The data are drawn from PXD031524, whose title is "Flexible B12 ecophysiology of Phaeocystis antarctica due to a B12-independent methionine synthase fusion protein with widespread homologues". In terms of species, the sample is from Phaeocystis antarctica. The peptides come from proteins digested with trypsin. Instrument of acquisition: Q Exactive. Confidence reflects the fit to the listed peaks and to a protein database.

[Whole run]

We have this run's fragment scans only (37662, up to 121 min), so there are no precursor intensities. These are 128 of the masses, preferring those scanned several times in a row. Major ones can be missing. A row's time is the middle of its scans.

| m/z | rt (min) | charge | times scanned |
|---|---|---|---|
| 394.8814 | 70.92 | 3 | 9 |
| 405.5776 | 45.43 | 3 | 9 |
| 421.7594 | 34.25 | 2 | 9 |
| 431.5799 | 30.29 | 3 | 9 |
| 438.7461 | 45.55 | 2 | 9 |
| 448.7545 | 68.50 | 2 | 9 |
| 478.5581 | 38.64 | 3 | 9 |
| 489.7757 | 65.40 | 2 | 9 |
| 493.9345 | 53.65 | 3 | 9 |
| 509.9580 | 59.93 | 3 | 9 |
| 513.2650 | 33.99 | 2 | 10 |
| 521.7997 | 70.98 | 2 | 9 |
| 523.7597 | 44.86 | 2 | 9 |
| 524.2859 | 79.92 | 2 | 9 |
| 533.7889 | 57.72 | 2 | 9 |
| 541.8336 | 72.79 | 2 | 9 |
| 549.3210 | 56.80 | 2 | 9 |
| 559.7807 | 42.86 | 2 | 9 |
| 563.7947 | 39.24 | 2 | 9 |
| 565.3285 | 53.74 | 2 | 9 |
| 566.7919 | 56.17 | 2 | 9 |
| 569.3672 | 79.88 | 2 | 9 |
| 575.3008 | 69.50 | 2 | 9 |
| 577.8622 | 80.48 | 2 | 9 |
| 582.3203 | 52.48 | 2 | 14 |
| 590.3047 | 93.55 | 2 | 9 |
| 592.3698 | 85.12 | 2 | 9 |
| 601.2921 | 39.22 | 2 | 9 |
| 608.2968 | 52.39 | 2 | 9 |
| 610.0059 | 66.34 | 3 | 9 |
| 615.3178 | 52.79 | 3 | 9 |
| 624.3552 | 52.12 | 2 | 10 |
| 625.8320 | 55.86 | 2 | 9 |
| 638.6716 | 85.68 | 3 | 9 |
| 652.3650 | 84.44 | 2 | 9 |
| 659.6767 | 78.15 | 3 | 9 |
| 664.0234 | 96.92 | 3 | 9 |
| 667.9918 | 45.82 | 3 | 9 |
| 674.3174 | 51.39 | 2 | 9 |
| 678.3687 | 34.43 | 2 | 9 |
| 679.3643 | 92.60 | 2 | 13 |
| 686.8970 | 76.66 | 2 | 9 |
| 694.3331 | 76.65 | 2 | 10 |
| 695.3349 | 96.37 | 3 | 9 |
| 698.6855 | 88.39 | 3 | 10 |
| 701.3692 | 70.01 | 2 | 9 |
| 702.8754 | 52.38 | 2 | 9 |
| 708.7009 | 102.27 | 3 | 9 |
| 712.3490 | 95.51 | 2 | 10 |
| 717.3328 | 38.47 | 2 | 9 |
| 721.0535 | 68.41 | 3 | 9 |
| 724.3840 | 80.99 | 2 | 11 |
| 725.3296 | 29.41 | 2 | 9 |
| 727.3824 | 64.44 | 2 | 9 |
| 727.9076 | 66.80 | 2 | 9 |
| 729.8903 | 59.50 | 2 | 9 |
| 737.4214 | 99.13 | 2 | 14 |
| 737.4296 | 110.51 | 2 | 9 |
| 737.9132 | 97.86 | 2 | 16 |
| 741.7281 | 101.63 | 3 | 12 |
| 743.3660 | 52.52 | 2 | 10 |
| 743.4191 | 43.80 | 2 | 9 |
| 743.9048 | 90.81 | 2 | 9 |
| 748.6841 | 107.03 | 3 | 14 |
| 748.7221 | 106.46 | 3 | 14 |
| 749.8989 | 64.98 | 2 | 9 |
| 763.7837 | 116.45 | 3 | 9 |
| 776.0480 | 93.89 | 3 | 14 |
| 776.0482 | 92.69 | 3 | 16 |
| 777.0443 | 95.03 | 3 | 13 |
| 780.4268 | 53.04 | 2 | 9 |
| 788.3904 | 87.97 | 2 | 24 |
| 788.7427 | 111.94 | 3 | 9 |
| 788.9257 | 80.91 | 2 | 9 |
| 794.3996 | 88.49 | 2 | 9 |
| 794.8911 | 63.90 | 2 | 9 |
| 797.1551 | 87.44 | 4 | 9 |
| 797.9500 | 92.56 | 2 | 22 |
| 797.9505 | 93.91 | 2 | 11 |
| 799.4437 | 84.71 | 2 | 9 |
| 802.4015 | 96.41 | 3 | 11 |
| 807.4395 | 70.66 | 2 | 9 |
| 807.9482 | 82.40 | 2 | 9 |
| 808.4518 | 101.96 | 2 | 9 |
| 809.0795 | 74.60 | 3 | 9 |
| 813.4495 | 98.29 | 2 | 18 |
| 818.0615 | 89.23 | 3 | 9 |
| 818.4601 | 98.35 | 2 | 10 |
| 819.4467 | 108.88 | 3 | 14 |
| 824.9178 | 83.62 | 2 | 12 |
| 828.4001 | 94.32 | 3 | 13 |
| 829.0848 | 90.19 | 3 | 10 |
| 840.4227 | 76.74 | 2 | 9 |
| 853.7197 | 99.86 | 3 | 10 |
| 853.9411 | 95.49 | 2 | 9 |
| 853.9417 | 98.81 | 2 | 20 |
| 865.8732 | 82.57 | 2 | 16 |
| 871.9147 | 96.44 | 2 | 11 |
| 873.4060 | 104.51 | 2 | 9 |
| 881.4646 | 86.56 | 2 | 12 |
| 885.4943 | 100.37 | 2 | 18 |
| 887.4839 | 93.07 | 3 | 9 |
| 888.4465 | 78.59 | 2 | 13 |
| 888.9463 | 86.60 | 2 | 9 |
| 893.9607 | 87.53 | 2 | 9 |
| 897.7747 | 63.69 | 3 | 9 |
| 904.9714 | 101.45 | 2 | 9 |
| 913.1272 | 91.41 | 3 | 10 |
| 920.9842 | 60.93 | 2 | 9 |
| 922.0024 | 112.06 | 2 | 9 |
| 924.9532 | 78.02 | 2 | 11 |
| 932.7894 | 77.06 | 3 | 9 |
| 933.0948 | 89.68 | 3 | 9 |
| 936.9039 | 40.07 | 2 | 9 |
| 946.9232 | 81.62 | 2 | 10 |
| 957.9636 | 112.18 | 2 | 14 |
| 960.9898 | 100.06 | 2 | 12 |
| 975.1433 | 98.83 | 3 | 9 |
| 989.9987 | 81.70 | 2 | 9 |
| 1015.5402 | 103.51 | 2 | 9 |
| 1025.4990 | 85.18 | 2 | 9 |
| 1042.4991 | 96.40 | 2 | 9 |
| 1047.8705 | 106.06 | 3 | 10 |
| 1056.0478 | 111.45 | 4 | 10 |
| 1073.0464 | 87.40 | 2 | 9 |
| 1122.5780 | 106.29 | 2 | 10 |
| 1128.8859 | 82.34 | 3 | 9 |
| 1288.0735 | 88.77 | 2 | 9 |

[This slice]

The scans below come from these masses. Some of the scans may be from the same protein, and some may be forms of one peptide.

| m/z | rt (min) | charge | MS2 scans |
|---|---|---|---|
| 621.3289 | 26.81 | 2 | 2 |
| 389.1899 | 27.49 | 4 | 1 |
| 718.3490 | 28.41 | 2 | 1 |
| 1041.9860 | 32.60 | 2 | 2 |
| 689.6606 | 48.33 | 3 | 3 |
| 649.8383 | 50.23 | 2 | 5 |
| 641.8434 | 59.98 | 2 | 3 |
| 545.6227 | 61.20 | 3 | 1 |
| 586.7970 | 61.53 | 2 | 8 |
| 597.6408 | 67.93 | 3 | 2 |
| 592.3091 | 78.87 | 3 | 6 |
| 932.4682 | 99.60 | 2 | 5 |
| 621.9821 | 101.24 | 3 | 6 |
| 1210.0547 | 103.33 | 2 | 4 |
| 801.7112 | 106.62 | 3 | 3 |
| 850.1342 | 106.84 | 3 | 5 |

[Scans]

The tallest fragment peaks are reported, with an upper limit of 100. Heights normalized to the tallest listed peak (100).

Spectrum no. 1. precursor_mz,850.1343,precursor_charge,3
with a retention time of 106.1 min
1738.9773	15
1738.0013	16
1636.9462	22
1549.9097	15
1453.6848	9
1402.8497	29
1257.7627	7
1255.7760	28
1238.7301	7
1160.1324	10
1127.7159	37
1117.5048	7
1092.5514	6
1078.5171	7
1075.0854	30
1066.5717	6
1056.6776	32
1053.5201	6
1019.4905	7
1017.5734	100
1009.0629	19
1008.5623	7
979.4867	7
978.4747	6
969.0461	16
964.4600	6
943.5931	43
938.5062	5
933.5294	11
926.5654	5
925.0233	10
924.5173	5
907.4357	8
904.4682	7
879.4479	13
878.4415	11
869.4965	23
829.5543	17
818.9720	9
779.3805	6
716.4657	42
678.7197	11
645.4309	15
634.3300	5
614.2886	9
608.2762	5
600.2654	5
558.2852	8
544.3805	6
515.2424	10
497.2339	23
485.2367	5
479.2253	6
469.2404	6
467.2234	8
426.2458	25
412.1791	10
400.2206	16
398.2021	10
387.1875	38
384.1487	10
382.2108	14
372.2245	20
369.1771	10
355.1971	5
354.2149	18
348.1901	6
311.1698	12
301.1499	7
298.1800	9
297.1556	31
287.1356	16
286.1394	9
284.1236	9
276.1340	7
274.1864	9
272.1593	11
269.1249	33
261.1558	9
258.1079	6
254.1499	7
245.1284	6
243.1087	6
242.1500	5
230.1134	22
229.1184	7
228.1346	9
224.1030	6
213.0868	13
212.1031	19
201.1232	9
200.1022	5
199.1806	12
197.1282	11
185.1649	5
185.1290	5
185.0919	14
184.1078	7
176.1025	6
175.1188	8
Suggested sequence: unknown

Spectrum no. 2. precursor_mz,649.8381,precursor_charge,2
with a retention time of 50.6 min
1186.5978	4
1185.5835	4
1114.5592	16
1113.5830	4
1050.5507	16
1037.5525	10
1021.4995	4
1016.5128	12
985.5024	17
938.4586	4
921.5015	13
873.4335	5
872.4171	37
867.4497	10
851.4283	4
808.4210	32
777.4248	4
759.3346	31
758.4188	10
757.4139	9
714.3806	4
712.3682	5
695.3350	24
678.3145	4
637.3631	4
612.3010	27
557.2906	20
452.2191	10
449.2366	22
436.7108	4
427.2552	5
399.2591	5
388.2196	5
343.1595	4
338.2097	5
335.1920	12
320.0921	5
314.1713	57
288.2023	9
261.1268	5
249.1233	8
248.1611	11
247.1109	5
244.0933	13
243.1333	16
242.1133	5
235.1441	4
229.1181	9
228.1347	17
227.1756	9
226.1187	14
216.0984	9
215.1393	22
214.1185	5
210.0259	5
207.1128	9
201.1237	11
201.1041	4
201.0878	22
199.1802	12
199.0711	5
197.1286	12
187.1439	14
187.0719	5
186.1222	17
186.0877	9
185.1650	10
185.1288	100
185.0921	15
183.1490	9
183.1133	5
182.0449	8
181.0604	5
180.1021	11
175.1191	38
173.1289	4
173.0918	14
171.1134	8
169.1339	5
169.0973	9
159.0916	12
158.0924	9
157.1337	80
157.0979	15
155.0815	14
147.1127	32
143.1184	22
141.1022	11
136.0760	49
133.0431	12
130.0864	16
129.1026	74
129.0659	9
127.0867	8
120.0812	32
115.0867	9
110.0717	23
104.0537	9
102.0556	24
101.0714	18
Suggested sequence: LAELLM[Oxidation]YNSTK (confidence 99%)
Fragment assignments: imm E at 102.0556; imm M at 104.0537; y1-H2O at 129.1026; y1-NH3 at 130.0864; imm Y at 136.0760; y1 at 147.1127; a2 at 157.1337; b2 at 185.1288; y2 at 248.1611; b3 at 314.1713; y3 at 335.1920; a4 at 399.2591; b4 at 427.2552; y7++ at 436.7108; y4 at 449.2366; y5 at 612.3010; y6-CH4SO at 695.3350; y6 at 759.3346; y7-CH4SO at 808.4210; y7 at 872.4171; y8-CH4SO at 921.5015; y8 at 985.5024; y9-CH4SO at 1050.5507; y10 at 1185.5835

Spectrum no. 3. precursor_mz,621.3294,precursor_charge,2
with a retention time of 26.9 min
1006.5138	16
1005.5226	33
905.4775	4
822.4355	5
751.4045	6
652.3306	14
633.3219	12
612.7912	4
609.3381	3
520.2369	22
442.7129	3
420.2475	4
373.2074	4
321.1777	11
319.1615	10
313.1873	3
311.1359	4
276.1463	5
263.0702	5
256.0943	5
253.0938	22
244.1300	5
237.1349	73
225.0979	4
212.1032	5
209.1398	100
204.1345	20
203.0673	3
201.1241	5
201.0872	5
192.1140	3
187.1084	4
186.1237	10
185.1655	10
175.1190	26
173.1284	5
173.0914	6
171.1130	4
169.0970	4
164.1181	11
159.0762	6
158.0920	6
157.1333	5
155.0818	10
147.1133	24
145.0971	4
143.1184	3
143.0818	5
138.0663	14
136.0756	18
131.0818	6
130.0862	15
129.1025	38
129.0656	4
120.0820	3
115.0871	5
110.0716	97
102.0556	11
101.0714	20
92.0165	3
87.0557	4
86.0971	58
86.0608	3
Suggested sequence: HVTSALLSNDGK (confidence 99%)
Fragment assignments: imm L/I at 86.0971; imm N at 87.0557; imm H at 110.0716; y1-H2O at 129.1025; y1-NH3 at 130.0862; y1 at 147.1133; int VT-CO at 173.1284; y2-H2O at 186.1237; y2-NH3 at 187.1084; int VT at 201.1241; y2 at 204.1345; a2 at 209.1398; b2 at 237.1349; y3 at 319.1615; int TSAL at 373.2074; y5 at 520.2369; b6 at 609.3381; y6 at 633.3219; b9-H2O at 905.4775; y10 at 1005.5226
Apparently also in the isolation window: GTDM[Oxidation]AVMTVSSK (2+), giving b2 at 159.0762; y3 at 321.1777; y4 at 420.2475; y6 at 652.3306; y7 at 751.4045; y8 at 822.4355

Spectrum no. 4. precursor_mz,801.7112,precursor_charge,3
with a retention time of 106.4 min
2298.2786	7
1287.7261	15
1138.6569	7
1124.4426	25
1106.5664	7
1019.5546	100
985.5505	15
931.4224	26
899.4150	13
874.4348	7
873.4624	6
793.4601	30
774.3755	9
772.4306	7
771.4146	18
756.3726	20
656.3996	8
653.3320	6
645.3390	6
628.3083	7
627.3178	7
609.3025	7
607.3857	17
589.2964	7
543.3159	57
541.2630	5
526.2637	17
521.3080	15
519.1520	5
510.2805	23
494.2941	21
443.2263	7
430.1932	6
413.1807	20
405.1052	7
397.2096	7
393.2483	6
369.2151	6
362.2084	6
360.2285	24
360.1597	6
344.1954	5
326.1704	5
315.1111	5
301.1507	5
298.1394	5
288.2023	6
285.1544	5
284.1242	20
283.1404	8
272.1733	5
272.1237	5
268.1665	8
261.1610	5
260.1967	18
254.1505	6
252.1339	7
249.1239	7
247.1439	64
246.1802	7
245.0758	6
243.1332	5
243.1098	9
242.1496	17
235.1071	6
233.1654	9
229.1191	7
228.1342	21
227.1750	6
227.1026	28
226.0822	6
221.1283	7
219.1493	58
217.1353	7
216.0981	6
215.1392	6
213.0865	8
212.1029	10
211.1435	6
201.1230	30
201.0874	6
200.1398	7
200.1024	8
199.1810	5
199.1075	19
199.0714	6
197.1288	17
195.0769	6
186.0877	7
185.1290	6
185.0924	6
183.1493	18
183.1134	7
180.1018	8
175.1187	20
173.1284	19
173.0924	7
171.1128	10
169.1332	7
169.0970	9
Suggested sequence: VFIMDNC[Carbamidomethyl]EDLM[Oxidation]PEWLTFVK (confidence 98%)
Fragment assignments: y3++ at 197.1288; a2 at 219.1493; y2 at 246.1802; b2 at 247.1439; int LTF-H2O at 344.1954; int IMD at 360.1597; b3 at 360.2285; int LTF at 362.2084; y3 at 393.2483; int C[Carbamidomethyl]ED at 405.1052; int PEW at 413.1807; y4 at 494.2941; y8++ at 510.2805; int DNC[Carbamidomethyl]E at 519.1520; int PEWL at 526.2637; y5 at 607.3857; int PEWLT at 627.3178; y6 at 793.4601; y14++ at 899.4150; y8 at 1019.5546; b9 at 1124.4426

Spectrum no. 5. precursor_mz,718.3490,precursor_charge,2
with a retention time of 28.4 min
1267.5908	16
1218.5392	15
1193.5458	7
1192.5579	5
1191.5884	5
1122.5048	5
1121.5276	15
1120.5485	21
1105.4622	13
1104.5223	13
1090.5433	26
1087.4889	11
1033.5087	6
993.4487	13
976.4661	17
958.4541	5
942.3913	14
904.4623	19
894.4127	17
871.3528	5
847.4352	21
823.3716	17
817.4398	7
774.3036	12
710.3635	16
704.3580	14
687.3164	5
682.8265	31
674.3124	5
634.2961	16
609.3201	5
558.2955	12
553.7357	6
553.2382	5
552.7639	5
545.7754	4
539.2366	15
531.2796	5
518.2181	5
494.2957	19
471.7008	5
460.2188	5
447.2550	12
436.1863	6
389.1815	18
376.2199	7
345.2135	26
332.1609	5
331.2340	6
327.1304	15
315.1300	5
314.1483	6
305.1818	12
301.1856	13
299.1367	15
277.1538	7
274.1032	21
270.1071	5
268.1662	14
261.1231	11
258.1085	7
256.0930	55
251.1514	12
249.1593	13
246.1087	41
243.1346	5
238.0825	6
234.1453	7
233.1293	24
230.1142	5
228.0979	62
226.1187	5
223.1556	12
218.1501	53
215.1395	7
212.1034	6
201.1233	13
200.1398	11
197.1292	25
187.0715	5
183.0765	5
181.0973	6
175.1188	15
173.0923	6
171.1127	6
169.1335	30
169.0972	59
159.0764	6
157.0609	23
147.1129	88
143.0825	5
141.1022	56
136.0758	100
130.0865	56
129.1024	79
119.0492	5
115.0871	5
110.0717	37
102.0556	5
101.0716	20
Suggested sequence: APYQEHTDYLAK (confidence 99%)
Fragment assignments: imm Q at 101.0716; imm E at 102.0556; imm H at 110.0717; y1-H2O at 129.1024; y1-NH3 at 130.0865; imm Y at 136.0758; a2 at 141.1022; y1 at 147.1129; b2 at 169.0972; y2-H2O at 200.1398; y2-NH3 at 201.1233; y2 at 218.1501; int QE-CO at 230.1142; int PY-CO at 233.1293; int YL-CO at 249.1593; int QE at 258.1085; int PY at 261.1231; int YL at 277.1538; b3-H2O at 314.1483; y3 at 331.2340; b3 at 332.1609; int PYQ at 389.1815; b4 at 460.2188; b8++ at 471.7008; y4 at 494.2957; y9++ at 552.7639; b9++ at 553.2382; b9++ isotope at 553.7357; y5 at 609.3201; y10++ at 634.2961; y11-NH3++ at 674.3124; y11++ at 682.8265; y6 at 710.3635; y7 at 847.4352; b8 at 942.3913; y8-H2O at 958.4541; y8 at 976.4661; y9-NH3 at 1087.4889; y9 at 1104.5223; b9 at 1105.4622; b10 at 1218.5392; y10 at 1267.5908
Apparently also in the isolation window: DGTAPVAYEGEPTK (2+), giving b3 at 274.1032; y3 at 345.2135; y5 at 531.2796; y8 at 894.4127; y10 at 1090.5433

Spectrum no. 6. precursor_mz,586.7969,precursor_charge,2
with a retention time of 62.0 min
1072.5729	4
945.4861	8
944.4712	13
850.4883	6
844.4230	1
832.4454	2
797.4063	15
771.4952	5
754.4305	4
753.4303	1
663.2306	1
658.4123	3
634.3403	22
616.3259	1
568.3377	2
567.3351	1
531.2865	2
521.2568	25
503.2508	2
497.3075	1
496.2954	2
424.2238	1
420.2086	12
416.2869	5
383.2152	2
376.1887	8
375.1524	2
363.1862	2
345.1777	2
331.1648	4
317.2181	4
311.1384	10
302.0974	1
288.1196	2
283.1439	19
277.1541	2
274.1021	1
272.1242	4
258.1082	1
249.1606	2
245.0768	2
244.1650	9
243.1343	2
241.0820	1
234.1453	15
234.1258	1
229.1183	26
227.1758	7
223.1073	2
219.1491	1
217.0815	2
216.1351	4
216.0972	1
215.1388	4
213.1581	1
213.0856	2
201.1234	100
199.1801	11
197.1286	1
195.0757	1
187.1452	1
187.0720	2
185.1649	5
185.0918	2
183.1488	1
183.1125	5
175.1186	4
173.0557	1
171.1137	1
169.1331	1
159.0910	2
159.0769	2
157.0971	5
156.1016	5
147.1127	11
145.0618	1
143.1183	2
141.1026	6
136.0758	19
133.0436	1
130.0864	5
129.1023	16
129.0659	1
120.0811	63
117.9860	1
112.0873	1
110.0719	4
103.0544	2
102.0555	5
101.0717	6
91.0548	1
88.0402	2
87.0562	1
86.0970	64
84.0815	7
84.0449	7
Suggested sequence: DIFYITGESK (confidence 99%)
Fragment assignments: imm E-H2O at 84.0449; imm K-NH3 at 84.0815; imm L/I at 86.0970; a1 at 88.0402; imm E at 102.0555; imm F at 120.0811; y1-H2O at 129.1023; y1-NH3 at 130.0864; imm Y at 136.0758; y1 at 147.1127; int TG at 159.0769; int GE at 187.0720; int IT-CO at 187.1452; int IT-H2O at 197.1286; a2 at 201.1234; int IT at 215.1388; y2-H2O at 216.1351; int ES at 217.0815; b2 at 229.1183; y2 at 234.1453; int YI-CO at 249.1606; int GES at 274.1021; int YI at 277.1541; int FY-CO at 283.1439; int TGE at 288.1196; int FY at 311.1384; y3-H2O at 345.1777; y3 at 363.1862; int TGES at 375.1524; b3 at 376.1887; y4 at 420.2086; int IFY at 424.2238; y5-H2O at 503.2508; y5 at 521.2568; y6-H2O at 616.3259; y6 at 634.3403; y7 at 797.4063; y8 at 944.4712

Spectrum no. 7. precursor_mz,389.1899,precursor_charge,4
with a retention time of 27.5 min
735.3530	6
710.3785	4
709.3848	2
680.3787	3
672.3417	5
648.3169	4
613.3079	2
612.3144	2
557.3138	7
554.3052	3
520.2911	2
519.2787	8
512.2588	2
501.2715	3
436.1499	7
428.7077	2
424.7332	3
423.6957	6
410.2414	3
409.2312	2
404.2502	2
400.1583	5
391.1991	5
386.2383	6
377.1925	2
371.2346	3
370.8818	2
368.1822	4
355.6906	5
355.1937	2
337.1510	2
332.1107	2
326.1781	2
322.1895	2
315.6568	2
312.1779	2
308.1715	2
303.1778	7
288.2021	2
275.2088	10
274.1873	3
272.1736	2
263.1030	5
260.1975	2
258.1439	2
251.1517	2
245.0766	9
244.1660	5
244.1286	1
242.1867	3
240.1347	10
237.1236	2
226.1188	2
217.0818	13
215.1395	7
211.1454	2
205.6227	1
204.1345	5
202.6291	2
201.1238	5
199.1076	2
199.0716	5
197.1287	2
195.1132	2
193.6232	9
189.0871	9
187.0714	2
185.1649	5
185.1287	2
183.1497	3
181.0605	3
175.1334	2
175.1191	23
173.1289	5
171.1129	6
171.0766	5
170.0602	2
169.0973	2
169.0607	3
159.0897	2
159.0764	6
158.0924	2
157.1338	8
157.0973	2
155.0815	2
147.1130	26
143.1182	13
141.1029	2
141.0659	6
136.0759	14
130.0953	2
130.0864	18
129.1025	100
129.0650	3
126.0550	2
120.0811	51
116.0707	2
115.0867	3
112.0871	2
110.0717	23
Suggested sequence: EGLKFDESEDEKK (confidence 99%)
Fragment assignments: imm F at 120.0811; y1-H2O at 129.1025; y1-NH3 at 130.0864; y1 at 147.1130; a2 at 159.0764; b2-H2O at 169.0607; b2 at 187.0714; y3-H2O++ at 193.6232; y3++ at 202.6291; b4-H2O++ at 205.6227; y2 at 275.2088; y5-H2O++ at 315.6568; int DES at 332.1107; y6++ at 368.1822; y3-H2O at 386.2383; int KFD at 391.1991; y3 at 404.2502; b4-H2O at 410.2414; y7-H2O++ at 423.6957; y4-H2O at 501.2715; y4 at 519.2787; b5-H2O at 557.3138; y5 at 648.3169; b6-H2O at 672.3417; y6 at 735.3530

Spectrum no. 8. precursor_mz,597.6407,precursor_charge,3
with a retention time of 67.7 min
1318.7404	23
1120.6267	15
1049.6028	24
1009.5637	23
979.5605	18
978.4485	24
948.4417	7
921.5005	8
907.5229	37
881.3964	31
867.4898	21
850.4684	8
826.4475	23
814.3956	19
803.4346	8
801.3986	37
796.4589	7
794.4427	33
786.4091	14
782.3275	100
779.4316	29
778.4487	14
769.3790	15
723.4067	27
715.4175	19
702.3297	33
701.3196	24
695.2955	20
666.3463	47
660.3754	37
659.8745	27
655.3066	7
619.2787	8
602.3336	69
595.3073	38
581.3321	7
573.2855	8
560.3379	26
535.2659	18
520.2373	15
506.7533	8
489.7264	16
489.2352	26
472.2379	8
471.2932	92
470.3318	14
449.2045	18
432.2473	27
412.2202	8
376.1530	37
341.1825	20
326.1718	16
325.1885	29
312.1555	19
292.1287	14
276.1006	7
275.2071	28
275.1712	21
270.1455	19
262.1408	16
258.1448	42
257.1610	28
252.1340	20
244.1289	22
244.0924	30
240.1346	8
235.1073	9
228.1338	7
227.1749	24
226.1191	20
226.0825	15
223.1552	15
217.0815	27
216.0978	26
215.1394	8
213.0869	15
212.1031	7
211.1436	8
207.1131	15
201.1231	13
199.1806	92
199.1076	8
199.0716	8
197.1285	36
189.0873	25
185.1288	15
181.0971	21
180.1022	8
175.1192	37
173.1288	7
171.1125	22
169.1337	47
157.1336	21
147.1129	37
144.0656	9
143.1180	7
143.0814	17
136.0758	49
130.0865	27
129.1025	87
Suggested sequence: DTIKDEVM[Oxidation]QIMPVQK (confidence 99%)
Fragment assignments: y1-H2O at 129.1025; y1-NH3 at 130.0865; y1 at 147.1129; a2 at 189.0873; b2-H2O at 199.0716; b2 at 217.0815; y2-H2O at 257.1610; y2-NH3 at 258.1448; y2 at 275.1712; b3-H2O at 312.1555; int PVQ at 325.1885; int EVM[Oxidation] at 376.1530; y4 at 471.2932; int KDEV at 472.2379; b5 at 573.2855; y5 at 602.3336; b6 at 702.3297; y6 at 715.4175; b7 at 801.3986; b14-NH3++ at 814.3956; y7-NH3 at 826.4475; b8 at 948.4417

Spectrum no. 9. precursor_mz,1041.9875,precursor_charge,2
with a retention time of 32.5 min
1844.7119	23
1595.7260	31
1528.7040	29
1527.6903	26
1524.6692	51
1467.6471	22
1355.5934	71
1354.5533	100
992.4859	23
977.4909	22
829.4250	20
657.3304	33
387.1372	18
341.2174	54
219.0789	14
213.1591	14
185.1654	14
Suggested sequence: VLQM[Oxidation]AGISDC[Carbamidomethyl]YTASQGHTK (confidence 99%)
Fragment assignments: a2 at 185.1654; b2 at 213.1591; int M[Oxidation]A at 219.0789; b3 at 341.2174; y6 at 657.3304; y9 at 992.4859; y12 at 1354.5533; b12 at 1355.5934; y13 at 1467.6471; y14 at 1524.6692

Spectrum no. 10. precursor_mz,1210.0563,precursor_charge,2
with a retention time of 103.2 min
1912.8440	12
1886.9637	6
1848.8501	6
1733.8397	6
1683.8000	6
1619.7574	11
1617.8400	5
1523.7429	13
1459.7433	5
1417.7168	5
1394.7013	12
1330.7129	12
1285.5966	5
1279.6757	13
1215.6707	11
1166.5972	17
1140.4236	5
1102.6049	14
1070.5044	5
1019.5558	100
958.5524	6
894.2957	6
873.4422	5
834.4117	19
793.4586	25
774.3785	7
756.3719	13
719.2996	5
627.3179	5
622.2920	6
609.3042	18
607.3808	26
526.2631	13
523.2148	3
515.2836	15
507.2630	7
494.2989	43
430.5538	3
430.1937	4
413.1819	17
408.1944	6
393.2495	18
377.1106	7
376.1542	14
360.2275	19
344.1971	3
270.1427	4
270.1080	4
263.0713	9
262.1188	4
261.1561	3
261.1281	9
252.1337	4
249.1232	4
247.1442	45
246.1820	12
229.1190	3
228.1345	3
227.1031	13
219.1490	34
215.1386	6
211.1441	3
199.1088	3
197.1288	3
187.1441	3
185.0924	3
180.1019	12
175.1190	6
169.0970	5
Compared with scan 4, the neutral mass is about 15.99 Da heavier. Shared peaks include that scan's b2, b3, y2, y3, y4, y5, y6 and y8. Shifted by that mass: scan 4's b9 to 1140.4236.
Suggested sequence: VFIM[Oxidation]DNC[Carbamidomethyl]EDLM[Oxidation]PEWLTFVK (confidence 99%)
Fragment assignments: int LT-CO at 187.1441; int LT-H2O at 197.1288; int PE-CO at 199.1088; int LT at 215.1386; a2 at 219.1490; int PE at 227.1031; int DL at 229.1190; y2 at 246.1820; b2 at 247.1442; int TF at 249.1232; int IM[Oxidation] at 261.1281; int M[Oxidation]D at 263.0713; b3 at 360.2275; int IM[Oxidation]D at 376.1542; int M[Oxidation]DN at 377.1106; y3 at 393.2495; int FIM[Oxidation] at 408.1944; int PEW at 413.1819; y4 at 494.2989; b4 at 507.2630; int PEWL at 526.2631; y5 at 607.3808; b5 at 622.2920; int PEWLT at 627.3179; b6-NH3 at 719.2996; int PEWLTF at 774.3785; y6 at 793.4586; y8 at 1019.5558; b9 at 1140.4236; y9 at 1166.5972; y10-CH4SO at 1215.6707; y10 at 1279.6757; y11 at 1394.7013; y12-CH4SO at 1459.7433; y12 at 1523.7429; y15-CH4SO at 1848.8501; y15 at 1912.8440

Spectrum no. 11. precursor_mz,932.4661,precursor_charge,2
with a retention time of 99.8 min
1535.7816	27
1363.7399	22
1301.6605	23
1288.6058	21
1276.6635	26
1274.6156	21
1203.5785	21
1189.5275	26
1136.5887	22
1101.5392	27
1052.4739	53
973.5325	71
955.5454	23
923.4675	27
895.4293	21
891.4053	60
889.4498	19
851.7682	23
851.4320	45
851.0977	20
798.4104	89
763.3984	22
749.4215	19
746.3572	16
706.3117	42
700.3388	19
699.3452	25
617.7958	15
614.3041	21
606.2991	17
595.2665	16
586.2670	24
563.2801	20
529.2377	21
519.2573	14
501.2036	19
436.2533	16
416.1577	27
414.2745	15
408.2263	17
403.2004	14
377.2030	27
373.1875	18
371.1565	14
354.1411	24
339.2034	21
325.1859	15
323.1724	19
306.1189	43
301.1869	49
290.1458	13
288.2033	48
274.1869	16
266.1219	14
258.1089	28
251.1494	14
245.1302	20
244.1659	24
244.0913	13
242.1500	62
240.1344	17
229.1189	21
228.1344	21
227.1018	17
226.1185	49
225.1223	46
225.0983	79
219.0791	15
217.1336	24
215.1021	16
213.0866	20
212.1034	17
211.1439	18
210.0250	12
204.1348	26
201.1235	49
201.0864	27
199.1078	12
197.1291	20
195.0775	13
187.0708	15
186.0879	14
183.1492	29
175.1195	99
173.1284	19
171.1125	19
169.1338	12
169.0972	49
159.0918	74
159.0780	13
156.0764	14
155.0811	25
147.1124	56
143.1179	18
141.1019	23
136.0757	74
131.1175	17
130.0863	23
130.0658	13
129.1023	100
Suggested sequence: HSEFINYPISLWTEK (confidence 99%)
Fragment assignments: y1-H2O at 129.1023; y1-NH3 at 130.0863; imm Y at 136.0757; y1 at 147.1124; imm W at 159.0918; b2 at 225.0983; b3 at 354.1411; y3 at 377.2030; b4 at 501.2036; y4 at 563.2801; b10-NH3++ at 586.2670; b5 at 614.3041; y6-NH3 at 746.3572; y6 at 763.3984; b7 at 891.4053; prec-H2O++ at 923.4675; y8 at 973.5325; b9 at 1101.5392; y9 at 1136.5887; b11 at 1301.6605; y11 at 1363.7399

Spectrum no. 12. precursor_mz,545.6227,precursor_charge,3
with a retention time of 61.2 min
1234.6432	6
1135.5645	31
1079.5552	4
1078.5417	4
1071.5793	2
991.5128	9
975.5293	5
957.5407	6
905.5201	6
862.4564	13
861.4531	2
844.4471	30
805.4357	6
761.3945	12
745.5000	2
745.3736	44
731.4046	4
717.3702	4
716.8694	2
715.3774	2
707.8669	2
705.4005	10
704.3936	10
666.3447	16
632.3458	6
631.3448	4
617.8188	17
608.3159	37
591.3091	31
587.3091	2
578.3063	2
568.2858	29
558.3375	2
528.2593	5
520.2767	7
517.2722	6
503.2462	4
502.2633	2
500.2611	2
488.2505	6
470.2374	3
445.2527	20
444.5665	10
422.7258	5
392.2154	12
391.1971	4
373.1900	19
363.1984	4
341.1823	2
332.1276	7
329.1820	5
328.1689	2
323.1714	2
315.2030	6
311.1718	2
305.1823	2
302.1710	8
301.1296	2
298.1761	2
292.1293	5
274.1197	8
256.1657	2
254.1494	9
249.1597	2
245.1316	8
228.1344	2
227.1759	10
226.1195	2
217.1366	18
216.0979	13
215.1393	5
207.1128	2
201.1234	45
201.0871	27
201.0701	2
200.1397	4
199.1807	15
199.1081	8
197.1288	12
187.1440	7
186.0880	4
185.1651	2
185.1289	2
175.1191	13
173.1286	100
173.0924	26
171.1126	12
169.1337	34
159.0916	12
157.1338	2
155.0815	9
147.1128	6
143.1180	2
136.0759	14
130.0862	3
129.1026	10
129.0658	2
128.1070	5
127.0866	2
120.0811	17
Suggested sequence: AEMITNLGTIAQSGTK (confidence 99%)
Fragment assignments: y1-H2O at 129.1026; y1-NH3 at 130.0862; y1 at 147.1128; a2 at 173.0924; b2 at 201.0871; y3 at 305.1823; int ITN-H2O at 311.1718; int ITN at 329.1820; b3 at 332.1276; y4 at 392.2154; y9-H2O++ at 422.7258; y5-H2O at 502.2633; y5-NH3 at 503.2462; y5 at 520.2767; y12-NH3++ at 587.3091; y6 at 591.3091; y7 at 704.3936; y8 at 805.4357; y9-H2O at 844.4471; y9 at 862.4564; y10-H2O at 957.5407; y11-H2O at 1071.5793
Apparently also in the isolation window: SITPVGSFVHYGNVR (3+), giving y1 at 175.1191; b2 at 201.1234; b3 at 302.1710; y4 at 445.2527; y5 at 608.3159; y6 at 745.3736; y8 at 991.5128; y9 at 1078.5417; y10 at 1135.5645

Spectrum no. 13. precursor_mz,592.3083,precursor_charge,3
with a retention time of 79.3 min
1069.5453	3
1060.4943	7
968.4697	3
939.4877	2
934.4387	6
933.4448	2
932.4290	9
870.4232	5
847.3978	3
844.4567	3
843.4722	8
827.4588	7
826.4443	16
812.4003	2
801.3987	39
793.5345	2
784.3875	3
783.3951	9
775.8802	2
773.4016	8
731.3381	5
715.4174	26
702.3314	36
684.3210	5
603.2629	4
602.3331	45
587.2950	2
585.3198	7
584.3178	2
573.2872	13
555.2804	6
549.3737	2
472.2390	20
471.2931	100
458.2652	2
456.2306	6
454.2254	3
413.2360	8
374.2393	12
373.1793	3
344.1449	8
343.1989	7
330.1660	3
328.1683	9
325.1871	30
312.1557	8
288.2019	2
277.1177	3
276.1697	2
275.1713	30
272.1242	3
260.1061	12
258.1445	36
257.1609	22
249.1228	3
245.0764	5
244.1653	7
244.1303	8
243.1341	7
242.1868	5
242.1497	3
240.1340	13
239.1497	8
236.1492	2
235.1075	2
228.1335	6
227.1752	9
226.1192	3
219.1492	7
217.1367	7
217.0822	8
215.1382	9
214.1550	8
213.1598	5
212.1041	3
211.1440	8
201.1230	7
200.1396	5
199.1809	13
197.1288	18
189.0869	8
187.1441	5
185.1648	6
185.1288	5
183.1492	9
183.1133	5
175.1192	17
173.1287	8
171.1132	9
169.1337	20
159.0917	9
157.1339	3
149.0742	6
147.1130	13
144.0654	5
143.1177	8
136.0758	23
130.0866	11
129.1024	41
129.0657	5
Compared with scan 8, this peptide measures about 16.00 Da lighter. Recurring here: that scan's b5, b6, b7, y1, y2, y4, y5 and y6.
Suggested sequence: DTIKDEVMQIMPVQK (confidence 99%)
Fragment assignments: y1-H2O at 129.1024; y1-NH3 at 130.0866; y1 at 147.1130; int PV-CO at 169.1337; int TI-CO at 187.1441; a2 at 189.0869; int PV at 197.1288; int VQ-CO at 200.1396; int QI-CO at 214.1550; int TI at 215.1382; b2 at 217.0822; int VQ at 228.1335; y4++ at 236.1492; int QI at 242.1497; int IK at 242.1868; int KD at 244.1303; int DE at 245.0764; y2-H2O at 257.1609; y2-NH3 at 258.1445; int MQ at 260.1061; y2 at 275.1713; b3-H2O at 312.1557; int PVQ at 325.1871; int MPV at 328.1683; b3 at 330.1660; int DEV at 344.1449; y3 at 374.2393; int MPVQ at 456.2306; b4 at 458.2652; y4 at 471.2931; int KDEV at 472.2390; b5-H2O at 555.2804; b5 at 573.2872; b10++ at 587.2950; y5 at 602.3331; b6-H2O at 684.3210; b6 at 702.3314; y6 at 715.4174; a7 at 773.4016; b7-H2O at 783.3951; b7 at 801.3987; y7-NH3 at 826.4443; y7 at 843.4722; b9 at 1060.4943

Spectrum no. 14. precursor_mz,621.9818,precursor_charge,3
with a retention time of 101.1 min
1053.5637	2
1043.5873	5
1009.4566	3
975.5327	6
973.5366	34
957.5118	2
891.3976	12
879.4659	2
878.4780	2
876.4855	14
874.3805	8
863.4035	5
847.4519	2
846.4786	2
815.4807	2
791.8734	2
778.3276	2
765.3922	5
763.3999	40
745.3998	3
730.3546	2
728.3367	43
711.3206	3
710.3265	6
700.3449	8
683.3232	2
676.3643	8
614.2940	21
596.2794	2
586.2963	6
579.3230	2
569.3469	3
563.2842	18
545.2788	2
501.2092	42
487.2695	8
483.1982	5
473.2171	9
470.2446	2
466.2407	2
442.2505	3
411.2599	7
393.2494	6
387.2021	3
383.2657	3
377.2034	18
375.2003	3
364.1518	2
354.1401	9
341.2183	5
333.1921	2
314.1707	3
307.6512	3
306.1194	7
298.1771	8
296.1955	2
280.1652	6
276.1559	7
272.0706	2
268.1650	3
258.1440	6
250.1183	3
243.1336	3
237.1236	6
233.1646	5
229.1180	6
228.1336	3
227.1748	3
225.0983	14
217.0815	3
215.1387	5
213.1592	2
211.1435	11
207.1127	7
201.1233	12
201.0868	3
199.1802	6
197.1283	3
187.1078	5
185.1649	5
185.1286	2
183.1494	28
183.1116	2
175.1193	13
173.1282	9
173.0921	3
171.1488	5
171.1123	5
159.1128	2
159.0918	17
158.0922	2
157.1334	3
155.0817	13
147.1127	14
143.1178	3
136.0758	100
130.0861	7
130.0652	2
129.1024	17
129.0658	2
Same neutral mass as scan 11, in a different charge state. Recurring here: scan 11's b4, b5, b7, y1, y3, y4, y6 and y8.
Suggested sequence: HSEFINYPISLWTEK (confidence 99%)
Fragment assignments: y1-H2O at 129.1024; y1-NH3 at 130.0861; imm Y at 136.0758; y1 at 147.1127; imm W at 159.0918; int IS-CO at 173.1282; int IS-H2O at 183.1116; int PI-CO at 183.1494; int IS at 201.1233; int PI at 211.1435; int SE at 217.0815; b2 at 225.0983; int IN at 228.1336; y2-H2O at 258.1440; y2 at 276.1559; int PIS-H2O at 280.1652; int PIS at 298.1771; b5++ at 307.6512; b3 at 354.1401; int SEF at 364.1518; int FIN at 375.2003; y3 at 377.2034; int SLW at 387.2021; int PISL at 411.2599; a4 at 473.2171; b4-H2O at 483.1982; y8++ at 487.2695; b4 at 501.2092; y4 at 563.2842; a5 at 586.2963; b5-H2O at 596.2794; b5 at 614.2940; y5 at 676.3643; a6 at 700.3449; b6-H2O at 710.3265; b6 at 728.3367; y6 at 763.3999; a7 at 863.4035; b7-NH3 at 874.3805; y7 at 876.4855; b7 at 891.3976; y8 at 973.5366

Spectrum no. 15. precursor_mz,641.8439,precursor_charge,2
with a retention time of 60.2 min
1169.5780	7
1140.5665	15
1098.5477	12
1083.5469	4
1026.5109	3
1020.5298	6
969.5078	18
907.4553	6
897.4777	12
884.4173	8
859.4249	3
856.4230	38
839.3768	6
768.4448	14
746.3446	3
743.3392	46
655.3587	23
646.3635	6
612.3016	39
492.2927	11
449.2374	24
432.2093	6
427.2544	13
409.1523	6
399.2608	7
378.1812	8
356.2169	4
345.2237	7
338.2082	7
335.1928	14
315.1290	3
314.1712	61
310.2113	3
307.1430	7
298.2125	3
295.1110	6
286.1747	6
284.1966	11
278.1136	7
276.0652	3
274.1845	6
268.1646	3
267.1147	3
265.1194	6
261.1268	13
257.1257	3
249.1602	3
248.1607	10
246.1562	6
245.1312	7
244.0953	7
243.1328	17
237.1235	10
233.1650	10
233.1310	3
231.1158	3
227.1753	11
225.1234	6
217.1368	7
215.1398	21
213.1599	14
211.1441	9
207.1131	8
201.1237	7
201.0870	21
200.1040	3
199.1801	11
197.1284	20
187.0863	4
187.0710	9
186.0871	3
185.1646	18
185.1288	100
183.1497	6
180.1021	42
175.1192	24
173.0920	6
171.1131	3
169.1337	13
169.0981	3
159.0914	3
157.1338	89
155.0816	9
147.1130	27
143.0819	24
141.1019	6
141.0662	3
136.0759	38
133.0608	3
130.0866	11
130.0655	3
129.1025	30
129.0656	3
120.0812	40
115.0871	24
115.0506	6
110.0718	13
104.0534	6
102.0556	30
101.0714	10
Compared with scan 2, the neutral mass is about 15.99 Da lighter. Recurring here: scan 2's b2, b3, b4, y1, y2, y3, y4 and y5. Moved by the same mass: scan 2's y6 to 743.3392, y7 to 856.4230, y8 to 969.5078, y10 to 1169.5780.
Suggested sequence: LAELLMYNSTK (confidence 99%)
Fragment assignments: imm E at 102.0556; imm M at 104.0534; y1-H2O at 129.1025; y1-NH3 at 130.0866; imm Y at 136.0759; y1 at 147.1130; a2 at 157.1338; int AE-CO at 173.0920; b2 at 185.1288; int LL-CO at 199.1801; int AE at 201.0870; int EL-CO at 215.1398; int LM-CO at 217.1368; int EL-H2O at 225.1234; int LL at 227.1753; int EL at 243.1328; int LM at 245.1312; y2 at 248.1607; int MY-CO at 267.1147; int YN at 278.1136; a3 at 286.1747; int MY at 295.1110; b3 at 314.1712; y3 at 335.1928; int ELL-H2O at 338.2082; int ELL at 356.2169; a4 at 399.2608; int MYN at 409.1523; b4 at 427.2544; y4-NH3 at 432.2093; y4 at 449.2374; y5 at 612.3016; y6 at 743.3392; y7 at 856.4230; y8 at 969.5078; y9 at 1098.5477; y10 at 1169.5780

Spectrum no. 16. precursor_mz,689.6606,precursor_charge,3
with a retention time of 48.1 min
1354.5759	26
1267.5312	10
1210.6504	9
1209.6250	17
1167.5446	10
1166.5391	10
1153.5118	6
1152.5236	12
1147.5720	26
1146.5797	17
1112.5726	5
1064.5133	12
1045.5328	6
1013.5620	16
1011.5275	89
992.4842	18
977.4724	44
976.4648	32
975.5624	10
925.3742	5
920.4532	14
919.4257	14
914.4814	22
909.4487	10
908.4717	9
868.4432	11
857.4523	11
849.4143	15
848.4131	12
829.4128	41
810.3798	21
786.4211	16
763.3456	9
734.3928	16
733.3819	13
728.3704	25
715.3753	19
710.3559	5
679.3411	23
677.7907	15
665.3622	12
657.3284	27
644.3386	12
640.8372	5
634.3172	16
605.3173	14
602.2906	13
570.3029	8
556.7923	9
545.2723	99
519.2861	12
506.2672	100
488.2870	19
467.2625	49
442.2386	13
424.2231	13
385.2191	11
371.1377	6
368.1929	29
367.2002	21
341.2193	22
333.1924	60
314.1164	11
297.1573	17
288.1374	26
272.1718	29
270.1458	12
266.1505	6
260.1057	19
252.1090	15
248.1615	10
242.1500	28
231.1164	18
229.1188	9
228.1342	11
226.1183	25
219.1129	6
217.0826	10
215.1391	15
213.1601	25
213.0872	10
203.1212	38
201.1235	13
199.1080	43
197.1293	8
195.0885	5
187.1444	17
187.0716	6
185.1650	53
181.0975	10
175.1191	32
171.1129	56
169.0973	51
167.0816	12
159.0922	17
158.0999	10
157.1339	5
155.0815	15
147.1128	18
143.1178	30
Relative to scan 9, the neutral mass is about 16.00 Da lighter. Recurring here: that scan's b2, b3, y6, y9 and y12.
Suggested sequence: VLQMAGISDC[Carbamidomethyl]YTASQGHTK (confidence 99%)
Fragment assignments: y1 at 147.1128; a2 at 185.1650; b2 at 213.1601; y2 at 248.1615; b3 at 341.2193; y3-NH3 at 368.1929; y3 at 385.2191; y4 at 442.2386; y5 at 570.3029; y6 at 657.3284; y12++ at 677.7907; y7-H2O at 710.3559; y7 at 728.3704; y8 at 829.4128; y9 at 992.4842; y10 at 1152.5236; y11 at 1267.5312; y12 at 1354.5759

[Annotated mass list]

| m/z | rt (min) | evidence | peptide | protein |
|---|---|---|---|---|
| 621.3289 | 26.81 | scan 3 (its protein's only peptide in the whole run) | HVTSALLSNDGK | Peptidase M41 FtsH extracellular domain-containing protein (A0A6T7QYS5) (rests on one peptide) |
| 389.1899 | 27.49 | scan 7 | EGLKFDESEDEKK | Histidine kinase/HSP90-like ATPase domain-containing protein (A0A6T7NR60) |
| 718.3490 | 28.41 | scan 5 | APYQEHTDYLAK | Small ribosomal subunit protein uS5 (A0A7S0F1S5) |
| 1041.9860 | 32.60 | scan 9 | VLQM[Oxidation]AGISDC[Carbamidomethyl]YTASQGHTK | Small ribosomal subunit protein uS5 (A0A7S0F1S5) |
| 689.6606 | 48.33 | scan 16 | VLQMAGISDC[Carbamidomethyl]YTASQGHTK | Small ribosomal subunit protein uS5 (A0A7S0F1S5) |
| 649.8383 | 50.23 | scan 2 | LAELLM[Oxidation]YNSTK | Histidine kinase/HSP90-like ATPase domain-containing protein (A0A6T7NR60) |
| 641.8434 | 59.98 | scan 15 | LAELLMYNSTK | Histidine kinase/HSP90-like ATPase domain-containing protein (A0A6T7NR60) |
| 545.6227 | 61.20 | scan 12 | AEMITNLGTIAQSGTK | Histidine kinase/HSP90-like ATPase domain-containing protein (A0A6T7NR60) |
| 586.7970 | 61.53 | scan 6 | DIFYITGESK | Histidine kinase/HSP90-like ATPase domain-containing protein (A0A6T7NR60) |
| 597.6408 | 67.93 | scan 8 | DTIKDEVM[Oxidation]QIMPVQK | Small ribosomal subunit protein uS5 (A0A7S0F1S5) |
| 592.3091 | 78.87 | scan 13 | DTIKDEVMQIMPVQK | Small ribosomal subunit protein uS5 (A0A7S0F1S5) |
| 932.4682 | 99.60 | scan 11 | HSEFINYPISLWTEK | Histidine kinase/HSP90-like ATPase domain-containing protein (A0A6T7NR60) |
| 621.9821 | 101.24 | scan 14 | HSEFINYPISLWTEK | Histidine kinase/HSP90-like ATPase domain-containing protein (A0A6T7NR60) |
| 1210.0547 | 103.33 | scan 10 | VFIM[Oxidation]DNC[Carbamidomethyl]EDLM[Oxidation]PEWLTFVK | Histidine kinase/HSP90-like ATPase domain-containing protein (A0A6T7NR60) |
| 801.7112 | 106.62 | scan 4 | VFIMDNC[Carbamidomethyl]EDLM[Oxidation]PEWLTFVK | Histidine kinase/HSP90-like ATPase domain-containing protein (A0A6T7NR60) |
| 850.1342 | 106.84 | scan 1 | unlabelled | - |

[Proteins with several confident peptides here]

- Scans 2, 4, 6, 7, 10, 11, 12, 14 and 15: 6 peptides of Histidine kinase/HSP90-like ATPase domain-containing protein (PANT1444_LOCUS2762, A0A6T7NR60). These scans cover residues 89-104, 199-213, 348-366, 439-449, 470-479 and 527-539 of its 707 residues.
- Scans 5, 8, 9, 13 and 16: 3 peptides of Small ribosomal subunit protein uS5 (PANT1444_LOCUS16169, A0A7S0F1S5). These scans cover residues 78-92, 191-209 and 242-253 of its 269 residues.